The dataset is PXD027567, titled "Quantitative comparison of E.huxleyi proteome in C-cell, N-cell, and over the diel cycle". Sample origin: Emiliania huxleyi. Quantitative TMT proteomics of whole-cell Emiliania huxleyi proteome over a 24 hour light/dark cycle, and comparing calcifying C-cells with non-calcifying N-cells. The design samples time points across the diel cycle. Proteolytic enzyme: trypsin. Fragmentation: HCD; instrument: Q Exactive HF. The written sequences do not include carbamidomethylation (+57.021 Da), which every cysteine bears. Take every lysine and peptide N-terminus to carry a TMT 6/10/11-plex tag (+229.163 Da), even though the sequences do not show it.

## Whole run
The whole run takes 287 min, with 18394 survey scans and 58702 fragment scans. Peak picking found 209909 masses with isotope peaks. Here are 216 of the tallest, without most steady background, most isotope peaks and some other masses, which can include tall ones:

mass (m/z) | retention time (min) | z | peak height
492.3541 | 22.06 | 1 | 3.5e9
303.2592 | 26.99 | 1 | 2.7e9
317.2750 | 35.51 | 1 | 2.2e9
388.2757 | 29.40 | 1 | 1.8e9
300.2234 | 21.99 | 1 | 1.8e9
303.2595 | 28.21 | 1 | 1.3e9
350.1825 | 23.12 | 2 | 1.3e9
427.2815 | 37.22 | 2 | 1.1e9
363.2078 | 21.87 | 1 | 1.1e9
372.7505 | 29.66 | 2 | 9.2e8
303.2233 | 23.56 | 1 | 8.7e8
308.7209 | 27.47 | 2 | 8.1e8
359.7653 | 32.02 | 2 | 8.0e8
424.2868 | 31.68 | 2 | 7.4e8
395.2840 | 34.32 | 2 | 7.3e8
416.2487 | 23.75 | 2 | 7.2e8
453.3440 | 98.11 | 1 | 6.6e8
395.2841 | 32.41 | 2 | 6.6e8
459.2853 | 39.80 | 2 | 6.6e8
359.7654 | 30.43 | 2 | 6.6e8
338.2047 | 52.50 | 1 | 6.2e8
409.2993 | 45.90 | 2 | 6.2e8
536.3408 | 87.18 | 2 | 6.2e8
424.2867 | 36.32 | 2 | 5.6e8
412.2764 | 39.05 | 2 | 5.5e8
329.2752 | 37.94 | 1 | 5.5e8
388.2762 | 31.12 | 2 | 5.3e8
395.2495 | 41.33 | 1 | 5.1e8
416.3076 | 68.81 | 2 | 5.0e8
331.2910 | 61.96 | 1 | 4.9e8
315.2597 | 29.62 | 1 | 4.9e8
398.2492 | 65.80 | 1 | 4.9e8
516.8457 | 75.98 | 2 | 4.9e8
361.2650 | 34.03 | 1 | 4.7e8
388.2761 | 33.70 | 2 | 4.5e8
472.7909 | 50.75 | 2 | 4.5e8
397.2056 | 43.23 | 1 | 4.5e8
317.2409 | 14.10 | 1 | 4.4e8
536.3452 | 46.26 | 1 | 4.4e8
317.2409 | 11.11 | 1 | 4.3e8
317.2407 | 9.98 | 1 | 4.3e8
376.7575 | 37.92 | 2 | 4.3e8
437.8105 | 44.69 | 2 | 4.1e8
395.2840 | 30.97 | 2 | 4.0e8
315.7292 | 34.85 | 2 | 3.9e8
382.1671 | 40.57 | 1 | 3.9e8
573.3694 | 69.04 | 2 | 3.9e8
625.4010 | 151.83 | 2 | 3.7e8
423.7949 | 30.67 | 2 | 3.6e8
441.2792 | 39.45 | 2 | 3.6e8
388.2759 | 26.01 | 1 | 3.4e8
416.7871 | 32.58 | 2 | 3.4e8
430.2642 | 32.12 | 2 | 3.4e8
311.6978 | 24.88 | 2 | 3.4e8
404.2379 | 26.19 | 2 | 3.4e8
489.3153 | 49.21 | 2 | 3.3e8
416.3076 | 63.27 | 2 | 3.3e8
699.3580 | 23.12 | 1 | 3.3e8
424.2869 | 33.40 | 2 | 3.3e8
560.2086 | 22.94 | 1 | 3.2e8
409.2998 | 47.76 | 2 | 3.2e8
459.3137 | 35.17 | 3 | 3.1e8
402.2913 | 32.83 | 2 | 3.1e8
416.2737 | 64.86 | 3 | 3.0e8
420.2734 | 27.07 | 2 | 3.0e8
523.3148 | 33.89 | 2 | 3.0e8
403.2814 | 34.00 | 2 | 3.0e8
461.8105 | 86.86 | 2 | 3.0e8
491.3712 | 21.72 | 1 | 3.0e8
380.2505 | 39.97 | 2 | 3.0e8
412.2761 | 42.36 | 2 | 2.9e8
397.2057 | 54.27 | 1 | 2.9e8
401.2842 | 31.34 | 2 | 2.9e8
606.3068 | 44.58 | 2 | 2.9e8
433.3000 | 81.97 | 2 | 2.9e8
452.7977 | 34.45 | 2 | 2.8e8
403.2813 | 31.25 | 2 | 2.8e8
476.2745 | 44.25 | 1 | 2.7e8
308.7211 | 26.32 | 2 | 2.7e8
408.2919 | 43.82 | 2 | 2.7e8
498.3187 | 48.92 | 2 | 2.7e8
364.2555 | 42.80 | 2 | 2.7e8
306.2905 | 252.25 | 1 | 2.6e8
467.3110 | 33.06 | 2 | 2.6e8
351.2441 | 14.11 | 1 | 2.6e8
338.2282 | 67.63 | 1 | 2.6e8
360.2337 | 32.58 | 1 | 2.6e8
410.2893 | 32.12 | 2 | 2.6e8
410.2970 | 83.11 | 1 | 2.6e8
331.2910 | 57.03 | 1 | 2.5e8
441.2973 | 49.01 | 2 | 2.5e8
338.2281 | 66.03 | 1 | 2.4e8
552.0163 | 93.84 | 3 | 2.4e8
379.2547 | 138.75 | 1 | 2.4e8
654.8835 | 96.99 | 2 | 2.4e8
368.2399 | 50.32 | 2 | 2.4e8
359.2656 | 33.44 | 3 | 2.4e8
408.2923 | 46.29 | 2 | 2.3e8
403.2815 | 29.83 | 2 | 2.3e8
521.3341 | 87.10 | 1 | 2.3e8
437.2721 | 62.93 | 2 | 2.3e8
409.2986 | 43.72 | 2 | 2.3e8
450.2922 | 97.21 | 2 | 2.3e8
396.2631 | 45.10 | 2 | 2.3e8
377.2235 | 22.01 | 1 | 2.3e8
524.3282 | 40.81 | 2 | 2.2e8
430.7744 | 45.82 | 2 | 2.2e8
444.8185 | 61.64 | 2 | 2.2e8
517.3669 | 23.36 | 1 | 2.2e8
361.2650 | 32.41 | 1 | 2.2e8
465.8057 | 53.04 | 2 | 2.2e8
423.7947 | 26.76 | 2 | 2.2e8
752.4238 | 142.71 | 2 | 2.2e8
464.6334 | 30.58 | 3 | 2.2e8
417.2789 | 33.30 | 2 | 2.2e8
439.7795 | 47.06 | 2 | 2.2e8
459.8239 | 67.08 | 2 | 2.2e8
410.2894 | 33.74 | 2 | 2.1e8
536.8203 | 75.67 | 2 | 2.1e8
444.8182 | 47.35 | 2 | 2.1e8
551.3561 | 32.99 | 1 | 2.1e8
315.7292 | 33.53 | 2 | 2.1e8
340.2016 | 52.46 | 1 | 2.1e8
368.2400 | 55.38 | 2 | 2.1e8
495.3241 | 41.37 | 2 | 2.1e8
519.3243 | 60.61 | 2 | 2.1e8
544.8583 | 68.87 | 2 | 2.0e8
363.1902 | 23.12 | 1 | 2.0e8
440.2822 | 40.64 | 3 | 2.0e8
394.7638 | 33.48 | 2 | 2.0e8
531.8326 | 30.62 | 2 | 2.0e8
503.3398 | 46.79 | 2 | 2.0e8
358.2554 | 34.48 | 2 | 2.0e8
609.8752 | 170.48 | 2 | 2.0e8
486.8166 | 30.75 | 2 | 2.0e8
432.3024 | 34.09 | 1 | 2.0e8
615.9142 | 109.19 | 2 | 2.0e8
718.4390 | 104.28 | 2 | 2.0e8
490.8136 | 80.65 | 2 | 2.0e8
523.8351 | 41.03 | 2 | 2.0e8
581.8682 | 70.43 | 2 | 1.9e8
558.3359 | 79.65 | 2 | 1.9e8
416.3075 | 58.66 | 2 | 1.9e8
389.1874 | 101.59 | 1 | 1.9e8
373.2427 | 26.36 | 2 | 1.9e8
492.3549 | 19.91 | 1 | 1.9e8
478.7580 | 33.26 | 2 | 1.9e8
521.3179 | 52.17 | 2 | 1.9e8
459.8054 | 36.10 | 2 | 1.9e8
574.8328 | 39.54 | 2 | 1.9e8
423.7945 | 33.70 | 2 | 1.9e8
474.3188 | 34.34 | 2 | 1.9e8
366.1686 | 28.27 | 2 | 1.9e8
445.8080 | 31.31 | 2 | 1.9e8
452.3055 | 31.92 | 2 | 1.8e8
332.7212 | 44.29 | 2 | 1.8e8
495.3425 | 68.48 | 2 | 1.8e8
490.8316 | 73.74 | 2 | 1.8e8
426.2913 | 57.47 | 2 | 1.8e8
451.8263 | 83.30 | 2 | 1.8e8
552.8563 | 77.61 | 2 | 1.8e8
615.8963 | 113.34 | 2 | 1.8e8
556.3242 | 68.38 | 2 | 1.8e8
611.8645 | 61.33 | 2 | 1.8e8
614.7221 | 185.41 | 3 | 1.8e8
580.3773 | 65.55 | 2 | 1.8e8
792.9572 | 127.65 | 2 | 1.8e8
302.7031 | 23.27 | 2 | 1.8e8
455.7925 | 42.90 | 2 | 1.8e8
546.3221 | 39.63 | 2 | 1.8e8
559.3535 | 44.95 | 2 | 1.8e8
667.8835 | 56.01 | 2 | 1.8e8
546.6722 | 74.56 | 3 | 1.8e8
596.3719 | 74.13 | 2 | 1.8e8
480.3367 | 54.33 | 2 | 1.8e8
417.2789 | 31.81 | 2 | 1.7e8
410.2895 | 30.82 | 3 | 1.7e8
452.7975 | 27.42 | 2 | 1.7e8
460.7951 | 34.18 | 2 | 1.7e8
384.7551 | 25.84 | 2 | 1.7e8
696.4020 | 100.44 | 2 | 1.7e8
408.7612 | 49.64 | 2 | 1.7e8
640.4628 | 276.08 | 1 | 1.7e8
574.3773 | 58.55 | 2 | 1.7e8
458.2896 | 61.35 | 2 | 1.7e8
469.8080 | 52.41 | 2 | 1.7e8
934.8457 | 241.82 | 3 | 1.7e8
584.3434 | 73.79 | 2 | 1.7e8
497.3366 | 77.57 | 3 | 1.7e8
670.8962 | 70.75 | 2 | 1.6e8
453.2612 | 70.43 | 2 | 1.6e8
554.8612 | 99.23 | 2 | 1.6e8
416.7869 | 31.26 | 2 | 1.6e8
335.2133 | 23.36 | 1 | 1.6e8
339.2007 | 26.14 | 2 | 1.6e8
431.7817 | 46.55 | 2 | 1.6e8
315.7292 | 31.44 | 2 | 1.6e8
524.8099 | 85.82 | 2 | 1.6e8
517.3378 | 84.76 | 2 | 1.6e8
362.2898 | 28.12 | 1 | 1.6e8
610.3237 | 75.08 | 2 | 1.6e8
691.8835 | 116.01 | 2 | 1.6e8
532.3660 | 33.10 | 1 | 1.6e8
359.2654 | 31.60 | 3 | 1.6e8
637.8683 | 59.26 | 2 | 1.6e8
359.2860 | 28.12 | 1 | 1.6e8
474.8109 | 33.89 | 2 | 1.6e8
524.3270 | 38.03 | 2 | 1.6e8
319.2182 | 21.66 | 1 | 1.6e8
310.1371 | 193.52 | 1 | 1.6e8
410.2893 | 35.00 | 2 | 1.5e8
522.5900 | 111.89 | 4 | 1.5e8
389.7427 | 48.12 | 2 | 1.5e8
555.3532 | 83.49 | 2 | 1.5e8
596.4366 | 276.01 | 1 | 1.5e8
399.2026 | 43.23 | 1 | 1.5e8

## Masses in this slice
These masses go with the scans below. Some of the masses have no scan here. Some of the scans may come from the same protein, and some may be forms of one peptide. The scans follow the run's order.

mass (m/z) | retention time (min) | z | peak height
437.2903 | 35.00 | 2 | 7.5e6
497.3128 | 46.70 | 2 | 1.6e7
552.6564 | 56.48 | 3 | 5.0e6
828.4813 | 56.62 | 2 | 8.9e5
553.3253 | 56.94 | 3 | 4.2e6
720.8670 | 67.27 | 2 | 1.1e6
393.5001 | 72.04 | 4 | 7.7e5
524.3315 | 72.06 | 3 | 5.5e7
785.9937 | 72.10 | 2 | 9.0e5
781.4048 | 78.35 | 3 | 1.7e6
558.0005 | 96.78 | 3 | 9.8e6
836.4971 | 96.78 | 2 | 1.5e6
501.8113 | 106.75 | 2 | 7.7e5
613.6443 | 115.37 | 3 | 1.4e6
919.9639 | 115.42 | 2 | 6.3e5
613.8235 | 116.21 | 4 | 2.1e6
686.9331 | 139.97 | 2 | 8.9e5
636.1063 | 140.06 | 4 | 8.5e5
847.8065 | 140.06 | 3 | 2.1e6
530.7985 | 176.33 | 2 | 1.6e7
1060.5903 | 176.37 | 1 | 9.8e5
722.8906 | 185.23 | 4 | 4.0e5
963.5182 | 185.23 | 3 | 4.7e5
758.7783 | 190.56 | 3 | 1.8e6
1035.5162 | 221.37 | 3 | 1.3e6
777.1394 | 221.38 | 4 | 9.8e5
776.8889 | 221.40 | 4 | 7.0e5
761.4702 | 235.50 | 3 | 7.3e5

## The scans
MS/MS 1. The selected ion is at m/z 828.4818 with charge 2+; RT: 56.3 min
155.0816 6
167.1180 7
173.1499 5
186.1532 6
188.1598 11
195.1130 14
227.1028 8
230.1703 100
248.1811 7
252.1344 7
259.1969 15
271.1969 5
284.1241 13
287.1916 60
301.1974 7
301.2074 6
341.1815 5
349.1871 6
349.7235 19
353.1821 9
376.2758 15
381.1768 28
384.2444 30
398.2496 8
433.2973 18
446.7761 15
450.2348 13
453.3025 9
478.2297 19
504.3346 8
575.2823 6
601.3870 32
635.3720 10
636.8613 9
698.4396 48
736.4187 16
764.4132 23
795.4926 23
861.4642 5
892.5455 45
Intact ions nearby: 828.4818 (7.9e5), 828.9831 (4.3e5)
Best candidate: GPPPGEPPPPAGK
Est. probability: 0.99
Alternatives: -
From: CSD domain-containing protein (EHUX00137_LOCUS27115, A0A7S3SVS7)
Interpreted peaks: 155.0816 (internal PG); 167.1180 (internal PP-CO); 195.1130 (internal PP); 227.1028 (internal EP); 230.1703 (whole tag); 252.1344 (internal PPG); 259.1969 (a1); 284.1241 (internal PGE); 287.1916 (b1); 349.1871 (internal PPPG); 376.2758 (y1); 381.1768 (internal PPGE); 384.2444 (b2); 398.2496 (y6 2+); 433.2973 (y2); 446.7761 (y7 2+); 453.3025 (a3); 478.2297 (internal PPPGE); 504.3346 (y3); 575.2823 (internal PPPGEP); 601.3870 (y4); 635.3720 (b5); 636.8613 (y11 2+); 698.4396 (y5); 736.4187 (a6); 764.4132 (b6); 795.4926 (y6); 861.4642 (b7); 892.5455 (y7)

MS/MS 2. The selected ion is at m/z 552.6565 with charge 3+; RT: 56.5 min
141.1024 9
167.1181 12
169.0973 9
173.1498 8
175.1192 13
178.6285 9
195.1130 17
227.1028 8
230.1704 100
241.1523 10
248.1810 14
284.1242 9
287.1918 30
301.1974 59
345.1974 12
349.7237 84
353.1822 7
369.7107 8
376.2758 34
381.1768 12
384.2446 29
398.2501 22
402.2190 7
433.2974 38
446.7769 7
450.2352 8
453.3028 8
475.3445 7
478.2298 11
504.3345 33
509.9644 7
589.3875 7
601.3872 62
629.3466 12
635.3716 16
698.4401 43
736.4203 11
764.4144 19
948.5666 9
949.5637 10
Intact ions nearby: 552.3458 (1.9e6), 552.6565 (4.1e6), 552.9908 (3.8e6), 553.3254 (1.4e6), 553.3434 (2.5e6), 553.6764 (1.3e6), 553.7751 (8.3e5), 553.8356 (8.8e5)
Same neutral mass as scan 1, at another charge and at about the same time. The peaks in common include scan 1's b6, y1, y2, y3, y4, y5, y6 2+ and y7 2+.
Best candidate: GPPPGEPPPPAGK
Est. probability: 0.99
Alternatives: -
From: CSD domain-containing protein (EHUX00137_LOCUS27115, A0A7S3SVS7)
Interpreted peaks: 141.1024 (internal PA-CO); 167.1181 (internal PP-CO); 169.0973 (internal PA); 195.1130 (internal PP); 227.1028 (internal EP); 230.1704 (whole tag); 284.1242 (internal PGE); 287.1918 (b1); 301.1974 (y4 2+); 349.7237 (y5 2+); 376.2758 (y1); 381.1768 (internal PPGE); 384.2446 (b2); 398.2501 (y6 2+); 433.2974 (y2); 446.7769 (y7 2+); 453.3028 (a3); 478.2298 (internal PPPGE); 504.3345 (y3); 601.3872 (y4); 635.3716 (b5); 698.4401 (y5); 736.4203 (a6); 764.4144 (b6)

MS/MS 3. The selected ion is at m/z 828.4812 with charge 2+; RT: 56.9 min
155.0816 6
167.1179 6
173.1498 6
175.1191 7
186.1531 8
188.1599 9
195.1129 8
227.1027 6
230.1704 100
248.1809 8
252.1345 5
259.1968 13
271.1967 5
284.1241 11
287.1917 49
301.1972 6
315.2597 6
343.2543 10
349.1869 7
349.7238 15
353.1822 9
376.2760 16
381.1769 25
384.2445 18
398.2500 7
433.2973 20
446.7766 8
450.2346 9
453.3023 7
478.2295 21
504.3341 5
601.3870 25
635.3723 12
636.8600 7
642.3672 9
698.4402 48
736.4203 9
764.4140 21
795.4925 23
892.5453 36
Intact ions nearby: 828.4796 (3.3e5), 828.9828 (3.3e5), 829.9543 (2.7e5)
The same neutral mass as scan 2, in a different charge state and at about the same time. The peaks in common include scan 2's b6, y1, y2, y3, y4, y5, y6 2+ and y7 2+.
Best candidate: GPPPGEPPPPAGK
Est. probability: 0.99
Alternatives: -
From: CSD domain-containing protein (EHUX00137_LOCUS27115, A0A7S3SVS7)
Interpreted peaks: 155.0816 (internal PG); 167.1179 (internal PP-CO); 195.1129 (internal PP); 227.1027 (internal EP); 230.1704 (whole tag); 252.1345 (internal PPG); 259.1968 (a1); 284.1241 (internal PGE); 287.1917 (b1); 349.1869 (internal PPPG); 376.2760 (y1); 381.1769 (internal PPGE); 384.2445 (b2); 398.2500 (y6 2+); 433.2973 (y2); 446.7766 (y7 2+); 453.3023 (a3); 478.2295 (internal PPPGE); 504.3341 (y3); 601.3870 (y4); 635.3723 (b5); 636.8600 (y11 2+); 698.4402 (y5); 736.4203 (a6); 764.4140 (b6); 795.4925 (y6); 892.5453 (y7)

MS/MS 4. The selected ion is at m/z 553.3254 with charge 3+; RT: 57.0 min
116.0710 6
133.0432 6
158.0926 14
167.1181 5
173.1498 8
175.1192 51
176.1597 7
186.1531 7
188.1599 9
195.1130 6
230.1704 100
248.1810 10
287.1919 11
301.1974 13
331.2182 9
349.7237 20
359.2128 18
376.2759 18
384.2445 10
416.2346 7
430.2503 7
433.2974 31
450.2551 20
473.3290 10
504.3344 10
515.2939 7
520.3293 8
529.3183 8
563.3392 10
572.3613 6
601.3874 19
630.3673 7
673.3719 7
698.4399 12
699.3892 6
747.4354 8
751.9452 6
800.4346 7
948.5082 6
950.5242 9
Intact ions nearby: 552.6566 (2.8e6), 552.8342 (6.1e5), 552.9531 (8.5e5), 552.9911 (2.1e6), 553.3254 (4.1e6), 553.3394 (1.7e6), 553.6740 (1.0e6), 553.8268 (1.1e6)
Best candidate: GPPPGEPPPPAGK via the M+2 peak
Est. probability: 0.99
Alternatives: -
From: CSD domain-containing protein (EHUX00137_LOCUS27115, A0A7S3SVS7)
Interpreted peaks: 230.1704 (whole tag); 287.1919 (b1); 301.1974 (y4 2+); 349.7237 (y5 2+); 376.2759 (y1); 384.2445 (b2); 433.2974 (y2); 504.3344 (y3); 601.3874 (y4); 698.4399 (y5)

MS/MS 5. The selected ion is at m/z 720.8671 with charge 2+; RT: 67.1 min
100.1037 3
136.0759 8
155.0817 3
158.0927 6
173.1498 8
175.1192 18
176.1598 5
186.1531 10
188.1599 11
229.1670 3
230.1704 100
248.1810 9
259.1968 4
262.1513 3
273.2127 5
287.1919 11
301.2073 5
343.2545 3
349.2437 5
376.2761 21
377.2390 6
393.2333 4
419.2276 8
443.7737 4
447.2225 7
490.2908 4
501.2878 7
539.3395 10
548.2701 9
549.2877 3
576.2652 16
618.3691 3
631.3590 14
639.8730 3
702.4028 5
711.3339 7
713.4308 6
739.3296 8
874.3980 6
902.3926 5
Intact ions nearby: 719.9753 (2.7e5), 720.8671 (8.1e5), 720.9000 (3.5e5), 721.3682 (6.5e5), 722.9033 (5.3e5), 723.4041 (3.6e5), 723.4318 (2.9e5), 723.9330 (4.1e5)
Best candidate: GCEYYYK
Est. probability: 0.99
Alternatives: -
From: Kazal-like domain-containing protein (EMIHUDRAFT_371857, R1D3K0)
Interpreted peaks: 136.0759 (Imm-Y); 230.1704 (whole tag); 259.1968 (a1); 287.1919 (b1); 376.2761 (y1); 419.2276 (a2); 447.2225 (b2); 539.3395 (y2); 548.2701 (a3); 576.2652 (b3); 702.4028 (y3); 711.3339 (a4); 739.3296 (b4); 874.3980 (a5); 902.3926 (b5)

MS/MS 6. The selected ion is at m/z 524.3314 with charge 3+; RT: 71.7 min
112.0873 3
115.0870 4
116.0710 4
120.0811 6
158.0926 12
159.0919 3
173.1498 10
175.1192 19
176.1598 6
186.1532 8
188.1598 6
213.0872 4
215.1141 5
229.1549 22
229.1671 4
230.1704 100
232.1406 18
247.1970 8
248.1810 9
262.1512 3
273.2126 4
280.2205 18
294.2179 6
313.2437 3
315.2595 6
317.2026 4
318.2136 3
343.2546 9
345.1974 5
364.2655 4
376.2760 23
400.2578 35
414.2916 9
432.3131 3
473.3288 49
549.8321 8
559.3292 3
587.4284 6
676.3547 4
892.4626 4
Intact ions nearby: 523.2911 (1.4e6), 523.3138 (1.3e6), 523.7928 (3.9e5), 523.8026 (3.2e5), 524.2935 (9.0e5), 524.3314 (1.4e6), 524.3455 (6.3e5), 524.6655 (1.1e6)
Best candidate: KPDLADPK
Est. probability: 0.95
Alternatives: -
From: Cytochrome b6-f complex subunit 4 (petD, Q4G3F7)
Interpreted peaks: 230.1704 (whole tag); 294.2179 (b1 2+); 376.2760 (y1); 400.2578 (b3 2+); 473.3288 (y2); 549.8321 (b6 2+); 587.4284 (b1)

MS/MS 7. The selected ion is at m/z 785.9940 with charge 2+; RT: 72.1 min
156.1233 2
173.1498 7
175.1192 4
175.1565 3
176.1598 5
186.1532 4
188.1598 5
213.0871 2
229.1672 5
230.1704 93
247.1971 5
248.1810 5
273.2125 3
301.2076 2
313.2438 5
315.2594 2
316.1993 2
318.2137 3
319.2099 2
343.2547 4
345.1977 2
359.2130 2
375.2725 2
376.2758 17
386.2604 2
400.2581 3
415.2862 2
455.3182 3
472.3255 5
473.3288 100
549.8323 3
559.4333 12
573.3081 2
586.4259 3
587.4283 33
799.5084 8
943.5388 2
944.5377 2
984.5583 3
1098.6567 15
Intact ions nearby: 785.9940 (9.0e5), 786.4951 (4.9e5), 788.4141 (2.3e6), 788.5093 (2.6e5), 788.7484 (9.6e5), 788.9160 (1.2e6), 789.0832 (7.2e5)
The same neutral mass as scan 6, in a different charge state and at about the same time. Recurring here: scan 6's b1, b6 2+, y1 and y2.
Best candidate: KPDLADPK
Est. probability: 0.90
Alternatives: -
From: Cytochrome b6-f complex subunit 4 (petD, Q4G3F7)
Interpreted peaks: 213.0871 (internal PD); 230.1704 (whole tag); 376.2758 (y1); 455.3182 (y2-H2O); 473.3288 (y2); 549.8323 (b6 2+); 559.4333 (a1); 587.4283 (b1); 799.5084 (b3); 984.5583 (y7); 1098.6567 (b6)

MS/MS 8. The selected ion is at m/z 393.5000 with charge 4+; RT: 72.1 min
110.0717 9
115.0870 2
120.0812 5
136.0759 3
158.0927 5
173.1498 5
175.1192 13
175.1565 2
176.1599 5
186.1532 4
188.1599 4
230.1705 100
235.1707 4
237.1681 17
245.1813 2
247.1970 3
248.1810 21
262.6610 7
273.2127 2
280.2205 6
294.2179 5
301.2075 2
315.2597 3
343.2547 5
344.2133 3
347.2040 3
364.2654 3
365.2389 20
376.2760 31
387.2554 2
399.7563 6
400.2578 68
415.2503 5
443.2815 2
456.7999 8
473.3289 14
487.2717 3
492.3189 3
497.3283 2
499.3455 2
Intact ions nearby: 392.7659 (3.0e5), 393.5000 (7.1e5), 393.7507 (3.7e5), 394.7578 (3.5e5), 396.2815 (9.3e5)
The same neutral mass as scan 6, in a different charge state and at about the same time. The peaks in common include scan 6's b1 2+, b3 2+, y1 and y2.
Best candidate: KPDLADPK
Est. probability: 0.99
Alternatives: -
From: Cytochrome b6-f complex subunit 4 (petD, Q4G3F7)
Interpreted peaks: 230.1705 (whole tag); 237.1681 (y2 2+); 294.2179 (b1 2+); 376.2760 (y1); 400.2578 (b3 2+); 456.7999 (b4 2+); 473.3289 (y2); 492.3189 (b5 2+)

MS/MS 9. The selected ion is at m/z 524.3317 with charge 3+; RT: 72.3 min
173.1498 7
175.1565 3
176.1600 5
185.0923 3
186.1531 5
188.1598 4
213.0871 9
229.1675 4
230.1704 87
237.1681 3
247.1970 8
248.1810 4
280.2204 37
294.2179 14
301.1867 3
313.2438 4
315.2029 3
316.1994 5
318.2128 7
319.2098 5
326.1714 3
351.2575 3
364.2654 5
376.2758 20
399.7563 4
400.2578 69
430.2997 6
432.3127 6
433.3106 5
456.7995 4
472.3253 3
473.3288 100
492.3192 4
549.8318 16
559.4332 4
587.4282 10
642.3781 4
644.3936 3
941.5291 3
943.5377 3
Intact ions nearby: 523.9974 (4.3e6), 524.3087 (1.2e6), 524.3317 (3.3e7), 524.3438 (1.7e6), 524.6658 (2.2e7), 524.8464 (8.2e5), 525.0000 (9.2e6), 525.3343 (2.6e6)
The same neutral mass as scan 7, in a different charge state and at about the same time. Shared peaks include that scan's b1, b6 2+, y1 and y2.
Best candidate: KPDLADPK
Est. probability: 0.99
Alternatives: -
From: Cytochrome b6-f complex subunit 4 (petD, Q4G3F7)
Interpreted peaks: 185.0923 (internal PD-CO); 213.0871 (internal PD); 230.1704 (whole tag); 237.1681 (y2 2+); 294.2179 (b1 2+); 326.1714 (internal PDL); 376.2758 (y1); 400.2578 (b3 2+); 456.7995 (b4 2+); 473.3288 (y2); 492.3192 (b5 2+); 549.8318 (b6 2+); 559.4332 (a1); 587.4282 (b1)

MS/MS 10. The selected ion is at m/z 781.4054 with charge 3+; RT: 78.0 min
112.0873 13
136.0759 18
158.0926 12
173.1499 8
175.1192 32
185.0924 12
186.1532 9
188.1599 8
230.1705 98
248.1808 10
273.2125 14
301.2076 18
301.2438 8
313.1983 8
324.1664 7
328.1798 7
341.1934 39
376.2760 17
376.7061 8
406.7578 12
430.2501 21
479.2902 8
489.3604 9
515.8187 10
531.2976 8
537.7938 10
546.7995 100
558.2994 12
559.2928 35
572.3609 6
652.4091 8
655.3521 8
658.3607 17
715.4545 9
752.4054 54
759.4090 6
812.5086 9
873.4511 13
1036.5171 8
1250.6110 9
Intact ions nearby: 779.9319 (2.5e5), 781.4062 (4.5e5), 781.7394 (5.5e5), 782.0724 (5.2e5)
Best candidate: AEEVTGGYVDPSRPPPGAASR
Est. probability: 0.99
Alternatives: -
From: CSD domain-containing protein (EHUX00137_LOCUS27115, A0A7S3SVS7)
Interpreted peaks: 112.0873 (Imm-R-NH3); 136.0759 (Imm-Y); 158.0926 (y1-NH3); 175.1192 (y1); 185.0924 (internal PS); 230.1705 (whole tag); 273.2125 (a1); 301.2076 (b1); 328.1798 (y7 2+); 341.1934 (internal PSR); 376.7061 (y8 2+); 430.2501 (b2); 531.2976 (a3); 537.7938 (y11-H2O 2+); 546.7995 (y11 2+); 558.2994 (y6); 559.2928 (b3); 655.3521 (y7); 658.3607 (b4); 752.4054 (y8); 759.4090 (b5); 873.4511 (b7); 1036.5171 (b8); 1250.6110 (b10)

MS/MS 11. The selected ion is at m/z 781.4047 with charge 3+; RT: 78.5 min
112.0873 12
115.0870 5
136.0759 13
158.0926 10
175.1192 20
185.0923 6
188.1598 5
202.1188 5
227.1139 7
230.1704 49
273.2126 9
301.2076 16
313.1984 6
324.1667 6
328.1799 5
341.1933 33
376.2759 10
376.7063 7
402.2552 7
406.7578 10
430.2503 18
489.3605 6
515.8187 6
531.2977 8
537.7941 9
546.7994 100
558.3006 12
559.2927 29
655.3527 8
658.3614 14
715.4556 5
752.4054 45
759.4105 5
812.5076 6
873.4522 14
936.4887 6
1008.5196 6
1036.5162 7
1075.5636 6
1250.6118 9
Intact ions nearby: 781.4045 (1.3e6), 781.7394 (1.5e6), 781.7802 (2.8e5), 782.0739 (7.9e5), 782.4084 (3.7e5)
The same precursor as scan 10. Recurring here: that scan's b10, y1, y6, y7, y7 2+, y8, y8 2+ and y11 2+.
Best candidate: AEEVTGGYVDPSRPPPGAASR
Est. probability: 0.99
Alternatives: -
From: CSD domain-containing protein (EHUX00137_LOCUS27115, A0A7S3SVS7)
Interpreted peaks: 112.0873 (Imm-R-NH3); 136.0759 (Imm-Y); 158.0926 (y1-NH3); 175.1192 (y1); 185.0923 (internal PS); 230.1704 (whole tag); 273.2126 (a1); 301.2076 (b1); 328.1799 (y7 2+); 341.1933 (internal PSR); 376.7063 (y8 2+); 402.2552 (a2); 430.2503 (b2); 531.2977 (a3); 537.7941 (y11-H2O 2+); 546.7994 (y11 2+); 558.3006 (y6); 559.2927 (b3); 655.3527 (y7); 658.3614 (b4); 752.4054 (y8); 759.4105 (b5); 873.4522 (b7); 1008.5196 (a8); 1036.5162 (b8); 1075.5636 (y11-NH3); 1250.6118 (b10)

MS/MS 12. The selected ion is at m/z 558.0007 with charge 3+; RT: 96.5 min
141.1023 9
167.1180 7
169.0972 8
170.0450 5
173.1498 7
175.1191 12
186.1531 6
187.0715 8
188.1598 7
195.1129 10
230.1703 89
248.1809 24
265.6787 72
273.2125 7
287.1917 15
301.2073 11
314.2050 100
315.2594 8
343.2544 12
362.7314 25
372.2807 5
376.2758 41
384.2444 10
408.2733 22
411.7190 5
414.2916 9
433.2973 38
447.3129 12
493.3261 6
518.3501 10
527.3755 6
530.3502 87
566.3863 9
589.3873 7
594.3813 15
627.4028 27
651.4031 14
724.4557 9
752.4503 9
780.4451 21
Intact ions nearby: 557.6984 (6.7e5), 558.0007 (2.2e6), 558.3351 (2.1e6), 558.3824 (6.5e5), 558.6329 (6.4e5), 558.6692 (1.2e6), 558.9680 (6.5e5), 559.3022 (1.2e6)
Best candidate: GPPLGEPAPPPGK
Est. probability: 0.99
Alternatives: -
From: CSD domain-containing protein (EHUX00137_LOCUS27115, A0A7S3SVS7)
Interpreted peaks: 141.1023 (internal PA-CO); 167.1180 (internal PP-CO); 169.0972 (internal PA); 187.0715 (internal GE); 195.1129 (internal PP); 230.1703 (whole tag); 265.6787 (y3 2+); 287.1917 (b1); 314.2050 (y4 2+); 362.7314 (y5 2+); 376.2758 (y1); 384.2444 (b2); 433.2973 (y2); 530.3502 (y3); 566.3863 (a4); 594.3813 (b4); 627.4028 (y4); 651.4031 (b5); 724.4557 (y5); 752.4503 (a6); 780.4451 (b6)

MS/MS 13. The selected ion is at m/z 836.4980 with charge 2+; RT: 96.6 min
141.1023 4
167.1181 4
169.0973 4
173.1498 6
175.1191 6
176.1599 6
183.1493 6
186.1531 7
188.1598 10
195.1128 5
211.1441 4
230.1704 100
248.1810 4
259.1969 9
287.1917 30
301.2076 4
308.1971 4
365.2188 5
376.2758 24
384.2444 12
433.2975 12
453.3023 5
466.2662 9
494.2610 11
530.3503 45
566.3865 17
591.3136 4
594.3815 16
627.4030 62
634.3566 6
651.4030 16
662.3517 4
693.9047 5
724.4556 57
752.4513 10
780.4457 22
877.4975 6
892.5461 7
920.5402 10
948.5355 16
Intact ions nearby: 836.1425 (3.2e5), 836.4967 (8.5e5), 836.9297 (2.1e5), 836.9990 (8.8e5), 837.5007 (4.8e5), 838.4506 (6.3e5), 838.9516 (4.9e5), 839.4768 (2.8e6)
The same neutral mass as scan 12, at another charge and at about the same time. The peaks in common include scan 12's b4, b5, b6, y1, y2, y3, y4 and y5.
Best candidate: GPPLGEPAPPPGK
Est. probability: 0.99
Alternatives: -
From: CSD domain-containing protein (EHUX00137_LOCUS27115, A0A7S3SVS7)
Interpreted peaks: 141.1023 (internal PA-CO); 167.1181 (internal PP-CO); 169.0973 (internal PA); 183.1493 (internal PL-CO); 195.1128 (internal PP); 211.1441 (internal PL); 230.1704 (whole tag); 259.1969 (a1); 287.1917 (b1); 308.1971 (internal PPL); 365.2188 (internal PPLG); 376.2758 (y1); 384.2444 (b2); 433.2975 (y2); 453.3023 (a3); 494.2610 (internal PPLGE); 530.3503 (y3); 566.3865 (a4); 591.3136 (internal PPLGEP); 594.3815 (b4); 627.4030 (y4); 651.4030 (b5); 724.4556 (y5); 752.4513 (a6); 780.4457 (b6); 877.4975 (b7); 892.5461 (y7); 920.5402 (a8); 948.5355 (b8)

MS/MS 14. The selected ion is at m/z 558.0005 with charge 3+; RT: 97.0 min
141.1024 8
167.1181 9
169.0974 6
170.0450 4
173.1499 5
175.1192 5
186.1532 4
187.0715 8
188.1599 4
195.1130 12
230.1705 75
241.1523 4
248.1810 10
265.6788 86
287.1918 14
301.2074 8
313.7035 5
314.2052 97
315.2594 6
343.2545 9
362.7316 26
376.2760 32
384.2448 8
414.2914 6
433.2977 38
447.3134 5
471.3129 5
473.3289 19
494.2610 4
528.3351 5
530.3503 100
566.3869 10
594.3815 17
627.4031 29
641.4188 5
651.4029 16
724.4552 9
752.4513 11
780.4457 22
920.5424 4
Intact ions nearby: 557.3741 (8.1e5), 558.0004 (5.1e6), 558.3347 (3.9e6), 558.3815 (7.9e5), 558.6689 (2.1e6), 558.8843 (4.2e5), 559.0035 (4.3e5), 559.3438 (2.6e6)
Same precursor as scan 12. The peaks in common include that scan's y1, y2, y3, y3 2+, y4, y4 2+, y5 and y5 2+.
Best candidate: GPPLGEPAPPPGK
Est. probability: 0.99
Alternatives: -
From: CSD domain-containing protein (EHUX00137_LOCUS27115, A0A7S3SVS7)
Interpreted peaks: 141.1024 (internal PA-CO); 167.1181 (internal PP-CO); 169.0974 (internal PA); 187.0715 (internal GE); 195.1130 (internal PP); 230.1705 (whole tag); 265.6788 (y3 2+); 287.1918 (b1); 314.2052 (y4 2+); 362.7316 (y5 2+); 376.2760 (y1); 384.2448 (b2); 433.2977 (y2); 494.2610 (internal PPLGE); 530.3503 (y3); 566.3869 (a4); 594.3815 (b4); 627.4031 (y4); 651.4029 (b5); 724.4552 (y5); 752.4513 (a6); 780.4457 (b6)

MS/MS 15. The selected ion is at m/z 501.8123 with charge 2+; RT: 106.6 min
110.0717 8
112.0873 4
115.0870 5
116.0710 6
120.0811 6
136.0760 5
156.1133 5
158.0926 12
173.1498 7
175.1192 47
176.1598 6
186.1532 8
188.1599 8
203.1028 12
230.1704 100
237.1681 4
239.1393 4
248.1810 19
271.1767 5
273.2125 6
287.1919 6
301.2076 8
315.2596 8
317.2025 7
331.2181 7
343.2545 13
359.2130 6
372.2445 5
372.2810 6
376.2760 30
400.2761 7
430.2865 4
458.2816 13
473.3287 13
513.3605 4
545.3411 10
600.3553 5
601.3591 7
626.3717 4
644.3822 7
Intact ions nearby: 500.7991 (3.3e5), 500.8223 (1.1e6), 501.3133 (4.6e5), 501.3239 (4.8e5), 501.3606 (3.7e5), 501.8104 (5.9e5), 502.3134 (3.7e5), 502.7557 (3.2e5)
Best candidate: LDVSALR
Est. probability: 0.25
Alternatives: IDVSALR (prob. 0.25)
From: beta-glucosidase (EMIHUDRAFT_452503, R1D9E2), if the peptide is right
Interpreted peaks (best match): 112.0873 (Imm-R-NH3); 158.0926 (y1-NH3); 175.1192 (y1); 230.1704 (whole tag); 271.1767 (y2-NH3); 315.2596 (a1); 343.2545 (b1); 430.2865 (a2); 458.2816 (b2); 545.3411 (y5); 626.3717 (b4-H2O); 644.3822 (b4)

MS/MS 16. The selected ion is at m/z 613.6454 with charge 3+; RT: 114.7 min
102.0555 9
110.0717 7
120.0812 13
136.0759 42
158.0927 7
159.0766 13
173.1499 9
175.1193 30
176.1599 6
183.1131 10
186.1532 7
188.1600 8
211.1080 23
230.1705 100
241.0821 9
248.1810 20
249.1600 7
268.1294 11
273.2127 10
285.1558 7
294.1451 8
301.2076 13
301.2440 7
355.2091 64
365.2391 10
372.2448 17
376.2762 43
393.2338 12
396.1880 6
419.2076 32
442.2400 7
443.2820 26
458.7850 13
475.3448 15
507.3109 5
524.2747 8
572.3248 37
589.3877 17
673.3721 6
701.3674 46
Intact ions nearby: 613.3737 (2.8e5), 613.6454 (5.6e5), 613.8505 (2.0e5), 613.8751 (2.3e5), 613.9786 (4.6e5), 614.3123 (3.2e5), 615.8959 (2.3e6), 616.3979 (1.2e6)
Best candidate: AAAEEVTGAYIDPM[+15.9949]R
Est. probability: 0.99
Alternatives: -
From: CSD domain-containing protein (EHUX00137_LOCUS27115, A0A7S3SVS7)
Interpreted peaks: 102.0555 (Imm-E); 136.0759 (Imm-Y); 158.0927 (y1-NH3); 175.1193 (y1); 230.1705 (whole tag); 273.2127 (a1); 301.2076 (b1); 355.2091 (y3-CH4SO); 372.2448 (b2); 419.2076 (y3); 443.2820 (b3); 572.3248 (b4); 673.3721 (a5); 701.3674 (b5)

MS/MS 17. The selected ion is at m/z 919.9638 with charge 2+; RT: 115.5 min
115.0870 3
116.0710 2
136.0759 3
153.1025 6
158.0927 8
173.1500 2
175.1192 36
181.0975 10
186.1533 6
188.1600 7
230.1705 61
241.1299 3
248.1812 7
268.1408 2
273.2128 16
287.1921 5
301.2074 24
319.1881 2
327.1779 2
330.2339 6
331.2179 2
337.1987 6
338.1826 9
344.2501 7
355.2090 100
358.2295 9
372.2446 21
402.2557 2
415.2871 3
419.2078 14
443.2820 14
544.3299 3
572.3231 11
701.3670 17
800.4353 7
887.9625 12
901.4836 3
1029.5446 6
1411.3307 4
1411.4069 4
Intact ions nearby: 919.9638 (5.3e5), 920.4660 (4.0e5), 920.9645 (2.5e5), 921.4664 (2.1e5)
Same neutral mass as scan 16, in a different charge state. Shared peaks include that scan's b1, b2, b3, b4, b5, y1 and y3.
Best candidate: AAAEEVTGAYIDPM[+15.9949]R
Est. probability: 0.99
Alternatives: -
From: CSD domain-containing protein (EHUX00137_LOCUS27115, A0A7S3SVS7)
Interpreted peaks: 136.0759 (Imm-Y); 158.0927 (y1-NH3); 175.1192 (y1); 230.1705 (whole tag); 273.2128 (a1); 301.2074 (b1); 344.2501 (a2); 355.2090 (y3-CH4SO); 372.2446 (b2); 415.2871 (a3); 419.2078 (y3); 443.2820 (b3); 544.3299 (a4); 572.3231 (b4); 701.3670 (b5); 800.4353 (b6); 887.9625 (precursor-CH4SO 2+); 901.4836 (b7); 1029.5446 (b9)

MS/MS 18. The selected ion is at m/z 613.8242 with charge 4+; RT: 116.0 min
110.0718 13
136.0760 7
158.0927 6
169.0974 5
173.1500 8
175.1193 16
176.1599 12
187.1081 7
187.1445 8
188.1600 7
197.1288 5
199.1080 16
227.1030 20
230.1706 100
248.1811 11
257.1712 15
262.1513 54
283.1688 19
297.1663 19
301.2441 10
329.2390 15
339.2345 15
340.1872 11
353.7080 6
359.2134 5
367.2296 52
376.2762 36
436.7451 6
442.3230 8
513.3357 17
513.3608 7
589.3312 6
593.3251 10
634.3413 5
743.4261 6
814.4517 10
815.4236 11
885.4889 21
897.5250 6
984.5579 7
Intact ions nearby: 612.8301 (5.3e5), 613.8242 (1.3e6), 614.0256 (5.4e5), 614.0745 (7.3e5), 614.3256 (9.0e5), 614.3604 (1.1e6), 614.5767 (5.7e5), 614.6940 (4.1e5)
Best candidate: unassigned

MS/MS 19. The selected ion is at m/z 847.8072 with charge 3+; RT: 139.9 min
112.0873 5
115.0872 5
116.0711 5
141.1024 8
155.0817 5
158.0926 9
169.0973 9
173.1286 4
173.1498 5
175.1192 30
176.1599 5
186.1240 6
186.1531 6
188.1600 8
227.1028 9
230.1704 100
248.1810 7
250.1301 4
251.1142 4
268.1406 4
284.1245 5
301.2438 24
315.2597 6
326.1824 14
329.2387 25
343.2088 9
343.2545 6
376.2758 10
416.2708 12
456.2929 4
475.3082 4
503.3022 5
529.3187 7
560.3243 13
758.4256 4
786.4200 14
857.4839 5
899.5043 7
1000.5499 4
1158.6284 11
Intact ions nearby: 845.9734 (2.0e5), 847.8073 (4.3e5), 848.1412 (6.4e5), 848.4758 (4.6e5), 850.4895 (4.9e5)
Best candidate: VSSGPEITVQRPGFGAATTLPAR
Est. probability: 0.99
Alternatives: -
From: Kazal-like domain-containing protein (EMIHUDRAFT_371857, R1D3K0)
Interpreted peaks: 112.0873 (Imm-R-NH3); 141.1024 (internal PA-CO); 155.0817 (internal GP); 158.0926 (y1-NH3); 169.0973 (internal PA); 175.1192 (y1); 227.1028 (internal PE); 230.1704 (whole tag); 284.1245 (internal GPE); 301.2438 (a1); 326.1824 (y3-NH3); 329.2387 (b1); 343.2088 (y3); 416.2708 (b2); 456.2929 (y4); 475.3082 (a3); 503.3022 (b3); 560.3243 (b4); 758.4256 (a6); 786.4200 (b6); 857.4839 (y9); 899.5043 (b7); 1000.5499 (b8); 1158.6284 (y12)

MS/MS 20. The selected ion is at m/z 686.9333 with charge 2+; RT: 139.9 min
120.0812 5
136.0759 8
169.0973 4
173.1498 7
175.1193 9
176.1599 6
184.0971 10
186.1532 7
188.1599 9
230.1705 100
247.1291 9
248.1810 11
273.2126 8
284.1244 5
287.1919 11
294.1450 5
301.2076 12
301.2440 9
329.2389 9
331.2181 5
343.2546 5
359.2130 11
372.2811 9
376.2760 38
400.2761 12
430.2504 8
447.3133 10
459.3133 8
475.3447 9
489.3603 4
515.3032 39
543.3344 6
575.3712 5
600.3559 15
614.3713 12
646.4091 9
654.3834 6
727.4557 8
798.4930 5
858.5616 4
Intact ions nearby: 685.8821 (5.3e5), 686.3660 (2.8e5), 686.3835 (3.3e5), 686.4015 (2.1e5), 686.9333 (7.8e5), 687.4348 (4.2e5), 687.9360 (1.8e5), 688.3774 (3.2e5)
Best candidate: GLDVLAQAK
Est. probability: 0.99
Alternatives: -
From: ATP-dependent RNA helicase (EHUX00137_LOCUS31891, A0A7S3T488)
Interpreted peaks: 230.1705 (whole tag); 287.1919 (b1); 372.2811 (a2); 376.2760 (y1); 400.2761 (b2); 447.3133 (y2); 515.3032 (b3); 575.3712 (y3); 614.3713 (b4); 646.4091 (y4); 727.4557 (b5); 798.4930 (b6); 858.5616 (y6)

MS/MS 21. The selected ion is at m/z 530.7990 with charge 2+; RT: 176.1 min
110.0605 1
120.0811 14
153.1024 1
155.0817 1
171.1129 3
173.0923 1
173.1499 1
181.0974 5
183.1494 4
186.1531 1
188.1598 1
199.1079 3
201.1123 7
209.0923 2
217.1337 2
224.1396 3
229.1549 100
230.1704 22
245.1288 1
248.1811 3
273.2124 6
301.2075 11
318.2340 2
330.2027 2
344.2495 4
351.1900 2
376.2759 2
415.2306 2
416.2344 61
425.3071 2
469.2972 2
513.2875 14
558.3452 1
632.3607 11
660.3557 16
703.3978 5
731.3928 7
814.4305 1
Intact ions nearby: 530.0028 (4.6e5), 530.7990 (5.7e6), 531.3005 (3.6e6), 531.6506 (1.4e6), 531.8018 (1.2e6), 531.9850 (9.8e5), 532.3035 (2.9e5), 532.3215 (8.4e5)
Best candidate: ADPFATPL
Est. probability: 0.99
Alternatives: -
From: Cytochrome b6-f complex subunit 4 (petD, Q4G3F7)
Interpreted peaks: 120.0811 (Imm-F); 155.0817 (internal AT-H2O); 171.1129 (internal TP-CO); 173.0923 (internal AT); 181.0974 (internal TP-H2O); 199.1079 (internal TP); 217.1337 (internal PF-CO); 229.1549 (y2); 230.1704 (whole tag); 245.1288 (internal PF); 273.2124 (a1); 301.2075 (b1); 330.2027 (y3); 416.2344 (b2); 513.2875 (b3); 632.3607 (a4); 660.3557 (b4); 703.3978 (a5); 731.3928 (b5); 814.4305 (b6-H2O)

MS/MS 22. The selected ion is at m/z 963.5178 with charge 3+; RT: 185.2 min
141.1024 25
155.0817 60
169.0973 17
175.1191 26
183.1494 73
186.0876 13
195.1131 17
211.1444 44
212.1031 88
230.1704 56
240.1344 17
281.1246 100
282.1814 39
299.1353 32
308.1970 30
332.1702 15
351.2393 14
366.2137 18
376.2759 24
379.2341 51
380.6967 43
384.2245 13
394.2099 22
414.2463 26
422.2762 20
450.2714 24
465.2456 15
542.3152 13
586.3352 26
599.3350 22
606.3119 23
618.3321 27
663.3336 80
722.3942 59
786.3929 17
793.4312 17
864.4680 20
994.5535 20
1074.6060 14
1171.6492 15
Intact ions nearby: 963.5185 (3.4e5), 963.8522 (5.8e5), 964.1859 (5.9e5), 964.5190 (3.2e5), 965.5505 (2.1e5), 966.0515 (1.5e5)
Best candidate: TM[+15.9949]GAGPLGQLPGGSIAPPLAAPM[+15.9949]QPAAR
Est. probability: 0.90
Alternatives: -
From: CSD domain-containing protein (EHUX00137_LOCUS27115, A0A7S3SVS7)
Interpreted peaks: 175.1191 (y1); 230.1704 (whole tag); 414.2463 (y4); 542.3152 (b4-CH4SO); 586.3352 (y12-CH4SO 2+); 599.3350 (b5-CH4SO); 606.3119 (b4); 618.3321 (y12 2+); 663.3336 (b5); 722.3942 (y7-CH4SO); 786.3929 (y7); 793.4312 (y8-CH4SO); 864.4680 (y9-CH4SO); 994.5535 (b9-CH4SO); 1074.6060 (y11-CH4SO)

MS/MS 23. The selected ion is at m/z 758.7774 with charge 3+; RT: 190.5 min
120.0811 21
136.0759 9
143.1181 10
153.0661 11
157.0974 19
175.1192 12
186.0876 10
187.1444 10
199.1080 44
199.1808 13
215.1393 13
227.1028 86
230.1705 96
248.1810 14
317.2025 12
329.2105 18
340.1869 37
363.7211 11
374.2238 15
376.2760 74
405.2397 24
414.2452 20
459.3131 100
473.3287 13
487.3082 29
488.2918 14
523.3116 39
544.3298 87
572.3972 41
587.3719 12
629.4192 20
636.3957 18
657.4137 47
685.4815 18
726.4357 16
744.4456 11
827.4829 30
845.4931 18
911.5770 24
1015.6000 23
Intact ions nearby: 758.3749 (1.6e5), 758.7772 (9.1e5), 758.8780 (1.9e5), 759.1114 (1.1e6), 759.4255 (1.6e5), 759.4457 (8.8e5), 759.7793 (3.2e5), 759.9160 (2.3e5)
Best candidate: SGIGISTLGVGQPELIM[+15.9949]K
Est. probability: 0.99
Alternatives: -
From: V-type proton ATPase proteolipid subunit (ATPVc, R1F392)
Interpreted peaks: 157.0974 (internal GV); 186.0876 (internal GQ); 187.1444 (internal TL-CO); 199.1080 (internal PE-CO); 215.1393 (internal TL); 227.1028 (internal PE); 230.1705 (whole tag); 317.2025 (b1); 340.1869 (internal PEL); 374.2238 (b2); 376.2760 (y1); 459.3131 (a3); 487.3082 (b3); 488.2918 (y6 2+); 523.3116 (y2); 544.3298 (b4); 572.3972 (y3-CH4SO); 629.4192 (a5); 636.3957 (y3); 657.4137 (b5); 685.4815 (y4-CH4SO); 726.4357 (b6-H2O); 744.4456 (b6); 827.4829 (b7-H2O); 845.4931 (b7); 911.5770 (y6-CH4SO); 1015.6000 (b9)

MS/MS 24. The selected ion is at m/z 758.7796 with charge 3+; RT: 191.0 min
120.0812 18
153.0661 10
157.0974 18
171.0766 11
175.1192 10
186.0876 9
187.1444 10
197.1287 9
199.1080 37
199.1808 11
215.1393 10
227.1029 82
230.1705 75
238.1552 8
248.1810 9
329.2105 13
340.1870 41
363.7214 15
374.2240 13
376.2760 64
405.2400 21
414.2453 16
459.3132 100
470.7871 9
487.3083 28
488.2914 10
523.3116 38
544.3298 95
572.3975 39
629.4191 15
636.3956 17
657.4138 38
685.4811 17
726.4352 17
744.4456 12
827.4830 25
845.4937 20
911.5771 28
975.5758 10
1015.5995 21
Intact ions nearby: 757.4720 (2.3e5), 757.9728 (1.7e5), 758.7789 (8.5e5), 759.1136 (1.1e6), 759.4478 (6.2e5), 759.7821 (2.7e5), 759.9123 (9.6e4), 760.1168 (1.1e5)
Same precursor as scan 23. Shared peaks include scan 23's b5, b6, b7, b9, y1, y2, y3 and y6 2+.
Best candidate: SGIGISTLGVGQPELIM[+15.9949]K
Est. probability: 0.99
Alternatives: -
From: V-type proton ATPase proteolipid subunit (ATPVc, R1F392)
Interpreted peaks: 157.0974 (internal GV); 186.0876 (internal GQ); 187.1444 (internal TL-CO); 197.1287 (internal TL-H2O); 199.1080 (internal PE-CO); 215.1393 (internal TL); 227.1029 (internal PE); 230.1705 (whole tag); 340.1870 (internal PEL); 374.2240 (b2); 376.2760 (y1); 459.3132 (a3); 487.3083 (b3); 488.2914 (y6 2+); 523.3116 (y2); 544.3298 (b4); 572.3975 (y3-CH4SO); 629.4191 (a5); 636.3956 (y3); 657.4138 (b5); 685.4811 (y4-CH4SO); 726.4352 (b6-H2O); 744.4456 (b6); 827.4830 (b7-H2O); 845.4937 (b7); 911.5771 (y6-CH4SO); 975.5758 (y6); 1015.5995 (b9)

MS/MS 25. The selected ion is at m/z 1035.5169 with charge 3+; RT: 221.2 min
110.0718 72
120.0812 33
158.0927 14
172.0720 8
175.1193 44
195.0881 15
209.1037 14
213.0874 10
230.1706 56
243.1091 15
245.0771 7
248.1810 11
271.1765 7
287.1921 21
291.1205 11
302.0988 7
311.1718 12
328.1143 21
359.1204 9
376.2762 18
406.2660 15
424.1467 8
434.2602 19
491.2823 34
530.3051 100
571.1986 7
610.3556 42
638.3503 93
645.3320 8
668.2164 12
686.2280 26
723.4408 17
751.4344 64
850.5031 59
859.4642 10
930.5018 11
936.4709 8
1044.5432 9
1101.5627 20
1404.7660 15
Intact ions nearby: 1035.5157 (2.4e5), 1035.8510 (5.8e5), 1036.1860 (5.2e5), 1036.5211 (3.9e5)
Best candidate: GFGFIVPDDGGEDIFAHGNALTDGNALR
Est. probability: 0.90
Alternatives: -
From: CSD domain-containing protein (EHUX00137_LOCUS27115, A0A7S3SVS7)
Interpreted peaks: 110.0718 (Imm-H); 120.0812 (Imm-F); 158.0927 (y1-NH3); 172.0720 (internal GN); 175.1193 (y1); 195.0881 (internal HG); 209.1037 (internal AH); 213.0874 (internal PD); 230.1706 (whole tag); 243.1091 (internal GNA); 245.0771 (internal ED); 271.1765 (y2-NH3); 287.1921 (b1); 302.0988 (internal GED); 328.1143 (internal PDD); 359.1204 (internal DGGE); 406.2660 (a2); 434.2602 (b2); 491.2823 (b3); 530.3051 (y5); 571.1986 (internal PDDGGE); 610.3556 (a4); 638.3503 (b4); 645.3320 (y6); 723.4408 (a5); 751.4344 (b5); 850.5031 (b6); 859.4642 (y8); 930.5018 (y9); 1044.5432 (y10); 1101.5627 (y11)

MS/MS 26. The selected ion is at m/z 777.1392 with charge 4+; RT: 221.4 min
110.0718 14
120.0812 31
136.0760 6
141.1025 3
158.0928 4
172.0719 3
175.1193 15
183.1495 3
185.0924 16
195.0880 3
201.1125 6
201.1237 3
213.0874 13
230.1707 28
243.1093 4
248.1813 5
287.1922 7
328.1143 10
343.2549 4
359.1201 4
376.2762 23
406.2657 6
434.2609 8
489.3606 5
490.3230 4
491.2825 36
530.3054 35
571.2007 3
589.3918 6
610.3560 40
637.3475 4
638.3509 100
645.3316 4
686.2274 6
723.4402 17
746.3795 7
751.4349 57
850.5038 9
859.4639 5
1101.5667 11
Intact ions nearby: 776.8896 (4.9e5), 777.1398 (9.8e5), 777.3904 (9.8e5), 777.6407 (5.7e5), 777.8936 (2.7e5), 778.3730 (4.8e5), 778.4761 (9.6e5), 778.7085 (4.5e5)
Best candidate: GFGFIVPDDGGEDIFAHGNALTDGNALR via the M+1 peak
Est. probability: 0.90
Alternatives: -
From: CSD domain-containing protein (EHUX00137_LOCUS27115, A0A7S3SVS7)
Interpreted peaks: 110.0718 (Imm-H); 120.0812 (Imm-F); 158.0928 (y1-NH3); 172.0719 (internal GN); 175.1193 (y1); 185.0924 (internal PD-CO); 195.0880 (internal HG); 213.0874 (internal PD); 230.1707 (whole tag); 243.1093 (internal GNA); 287.1922 (b1); 328.1143 (internal PDD); 359.1201 (internal DGGE); 406.2657 (a2); 434.2609 (b2); 491.2825 (b3); 530.3054 (y5); 571.2007 (internal PDDGGE); 610.3560 (a4); 638.3509 (b4); 645.3316 (y6); 723.4402 (a5); 746.3795 (y7); 751.4349 (b5); 850.5038 (b6); 859.4639 (y8); 1101.5667 (y11)

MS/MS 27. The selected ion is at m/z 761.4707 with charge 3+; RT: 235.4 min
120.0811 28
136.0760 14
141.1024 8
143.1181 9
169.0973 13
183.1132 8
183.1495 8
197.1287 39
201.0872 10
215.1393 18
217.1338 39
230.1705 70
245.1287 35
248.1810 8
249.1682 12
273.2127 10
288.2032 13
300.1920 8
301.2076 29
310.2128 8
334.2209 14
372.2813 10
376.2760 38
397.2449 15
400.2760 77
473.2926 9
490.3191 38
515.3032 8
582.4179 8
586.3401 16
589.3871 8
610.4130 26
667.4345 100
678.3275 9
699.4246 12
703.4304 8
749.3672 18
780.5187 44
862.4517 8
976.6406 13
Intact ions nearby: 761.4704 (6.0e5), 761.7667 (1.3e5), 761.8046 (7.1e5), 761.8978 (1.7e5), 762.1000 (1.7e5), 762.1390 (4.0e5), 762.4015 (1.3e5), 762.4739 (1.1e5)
Best candidate: AVPIGLITVPFIENVNK
Est. probability: 0.99
Alternatives: -
From: Cytochrome b6-f complex subunit 4 (petD, Q4G3F7)
Interpreted peaks: 120.0811 (Imm-F); 197.1287 (internal VP); 215.1393 (internal IT); 217.1338 (internal PF-CO); 230.1705 (whole tag); 245.1287 (internal PF); 273.2127 (a1); 301.2076 (b1); 310.2128 (internal VPI); 372.2813 (a2); 376.2760 (y1); 400.2760 (b2); 473.2926 (y2-NH3); 490.3191 (y2); 582.4179 (a4); 586.3401 (y8-H2O 2+); 589.3871 (y3); 610.4130 (b4); 667.4345 (b5); 703.4304 (y4); 780.5187 (b6); 976.6406 (b8-H2O)

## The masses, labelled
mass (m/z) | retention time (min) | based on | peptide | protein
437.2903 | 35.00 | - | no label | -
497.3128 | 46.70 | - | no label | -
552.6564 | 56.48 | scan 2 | GPPPGEPPPPAGK | CSD domain-containing protein (A0A7S3SVS7)
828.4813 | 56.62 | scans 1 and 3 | GPPPGEPPPPAGK | CSD domain-containing protein (A0A7S3SVS7)
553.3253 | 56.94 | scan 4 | GPPPGEPPPPAGK via the M+2 peak | CSD domain-containing protein (A0A7S3SVS7)
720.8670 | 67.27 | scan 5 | GCEYYYK | Kazal-like domain-containing protein (R1D3K0)
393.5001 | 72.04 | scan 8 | KPDLADPK | petD
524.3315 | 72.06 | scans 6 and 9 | KPDLADPK | petD
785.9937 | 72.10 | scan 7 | KPDLADPK | petD
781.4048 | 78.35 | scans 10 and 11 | AEEVTGGYVDPSRPPPGAASR | CSD domain-containing protein (A0A7S3SVS7)
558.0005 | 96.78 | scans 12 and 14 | GPPLGEPAPPPGK | CSD domain-containing protein (A0A7S3SVS7)
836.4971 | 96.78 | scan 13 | GPPLGEPAPPPGK | CSD domain-containing protein (A0A7S3SVS7)
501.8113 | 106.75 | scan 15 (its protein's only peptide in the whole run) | LDVSALR (only a guess) | beta-glucosidase (R1D9E2), if the peptide is right (rests on one peptide)
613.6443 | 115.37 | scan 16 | AAAEEVTGAYIDPM[+15.9949]R | CSD domain-containing protein (A0A7S3SVS7)
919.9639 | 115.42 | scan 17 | AAAEEVTGAYIDPM[+15.9949]R | CSD domain-containing protein (A0A7S3SVS7)
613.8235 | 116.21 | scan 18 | no label | -
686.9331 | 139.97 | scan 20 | GLDVLAQAK | ATP-dependent RNA helicase (A0A7S3T488)
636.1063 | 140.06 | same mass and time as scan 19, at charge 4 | VSSGPEITVQRPGFGAATTLPAR | Kazal-like domain-containing protein (R1D3K0)
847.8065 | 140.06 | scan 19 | VSSGPEITVQRPGFGAATTLPAR | Kazal-like domain-containing protein (R1D3K0)
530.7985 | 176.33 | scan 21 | ADPFATPL | petD
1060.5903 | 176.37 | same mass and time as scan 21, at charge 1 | ADPFATPL | petD
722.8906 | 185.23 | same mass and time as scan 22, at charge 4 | TM[+15.9949]GAGPLGQLPGGSIAPPLAAPM[+15.9949]QPAAR | CSD domain-containing protein (A0A7S3SVS7)
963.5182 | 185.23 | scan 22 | TM[+15.9949]GAGPLGQLPGGSIAPPLAAPM[+15.9949]QPAAR | CSD domain-containing protein (A0A7S3SVS7)
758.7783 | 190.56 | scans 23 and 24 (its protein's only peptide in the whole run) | SGIGISTLGVGQPELIM[+15.9949]K | ATPVc (rests on one peptide)
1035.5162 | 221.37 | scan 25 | GFGFIVPDDGGEDIFAHGNALTDGNALR | CSD domain-containing protein (A0A7S3SVS7)
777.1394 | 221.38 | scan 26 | GFGFIVPDDGGEDIFAHGNALTDGNALR via the M+1 peak | CSD domain-containing protein (A0A7S3SVS7)
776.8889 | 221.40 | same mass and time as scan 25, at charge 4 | GFGFIVPDDGGEDIFAHGNALTDGNALR | CSD domain-containing protein (A0A7S3SVS7)
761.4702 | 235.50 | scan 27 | AVPIGLITVPFIENVNK | petD

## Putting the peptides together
- Scans 1, 2, 3, 4, 10, 11, 12, 13, 14, 16, 17, 22, 25 and 26: 6 peptides of CSD domain-containing protein (EHUX00137_LOCUS27115, A0A7S3SVS7). These scans cover residues 96-136, 149-176, 194-208, 227-239 and 299-319 of its 426 residues.
- Scans 5 and 19: 2 peptides of Kazal-like domain-containing protein (EMIHUDRAFT_371857, R1D3K0). These scans cover residues 92-114 and 284-290 of its 373 residues.
- Scans 6, 7, 8, 9, 21 and 27: 3 peptides of Cytochrome b6-f complex subunit 4 (petD, Q4G3F7). These scans cover residues 6-13, 66-73 and 103-119 of its 160 residues.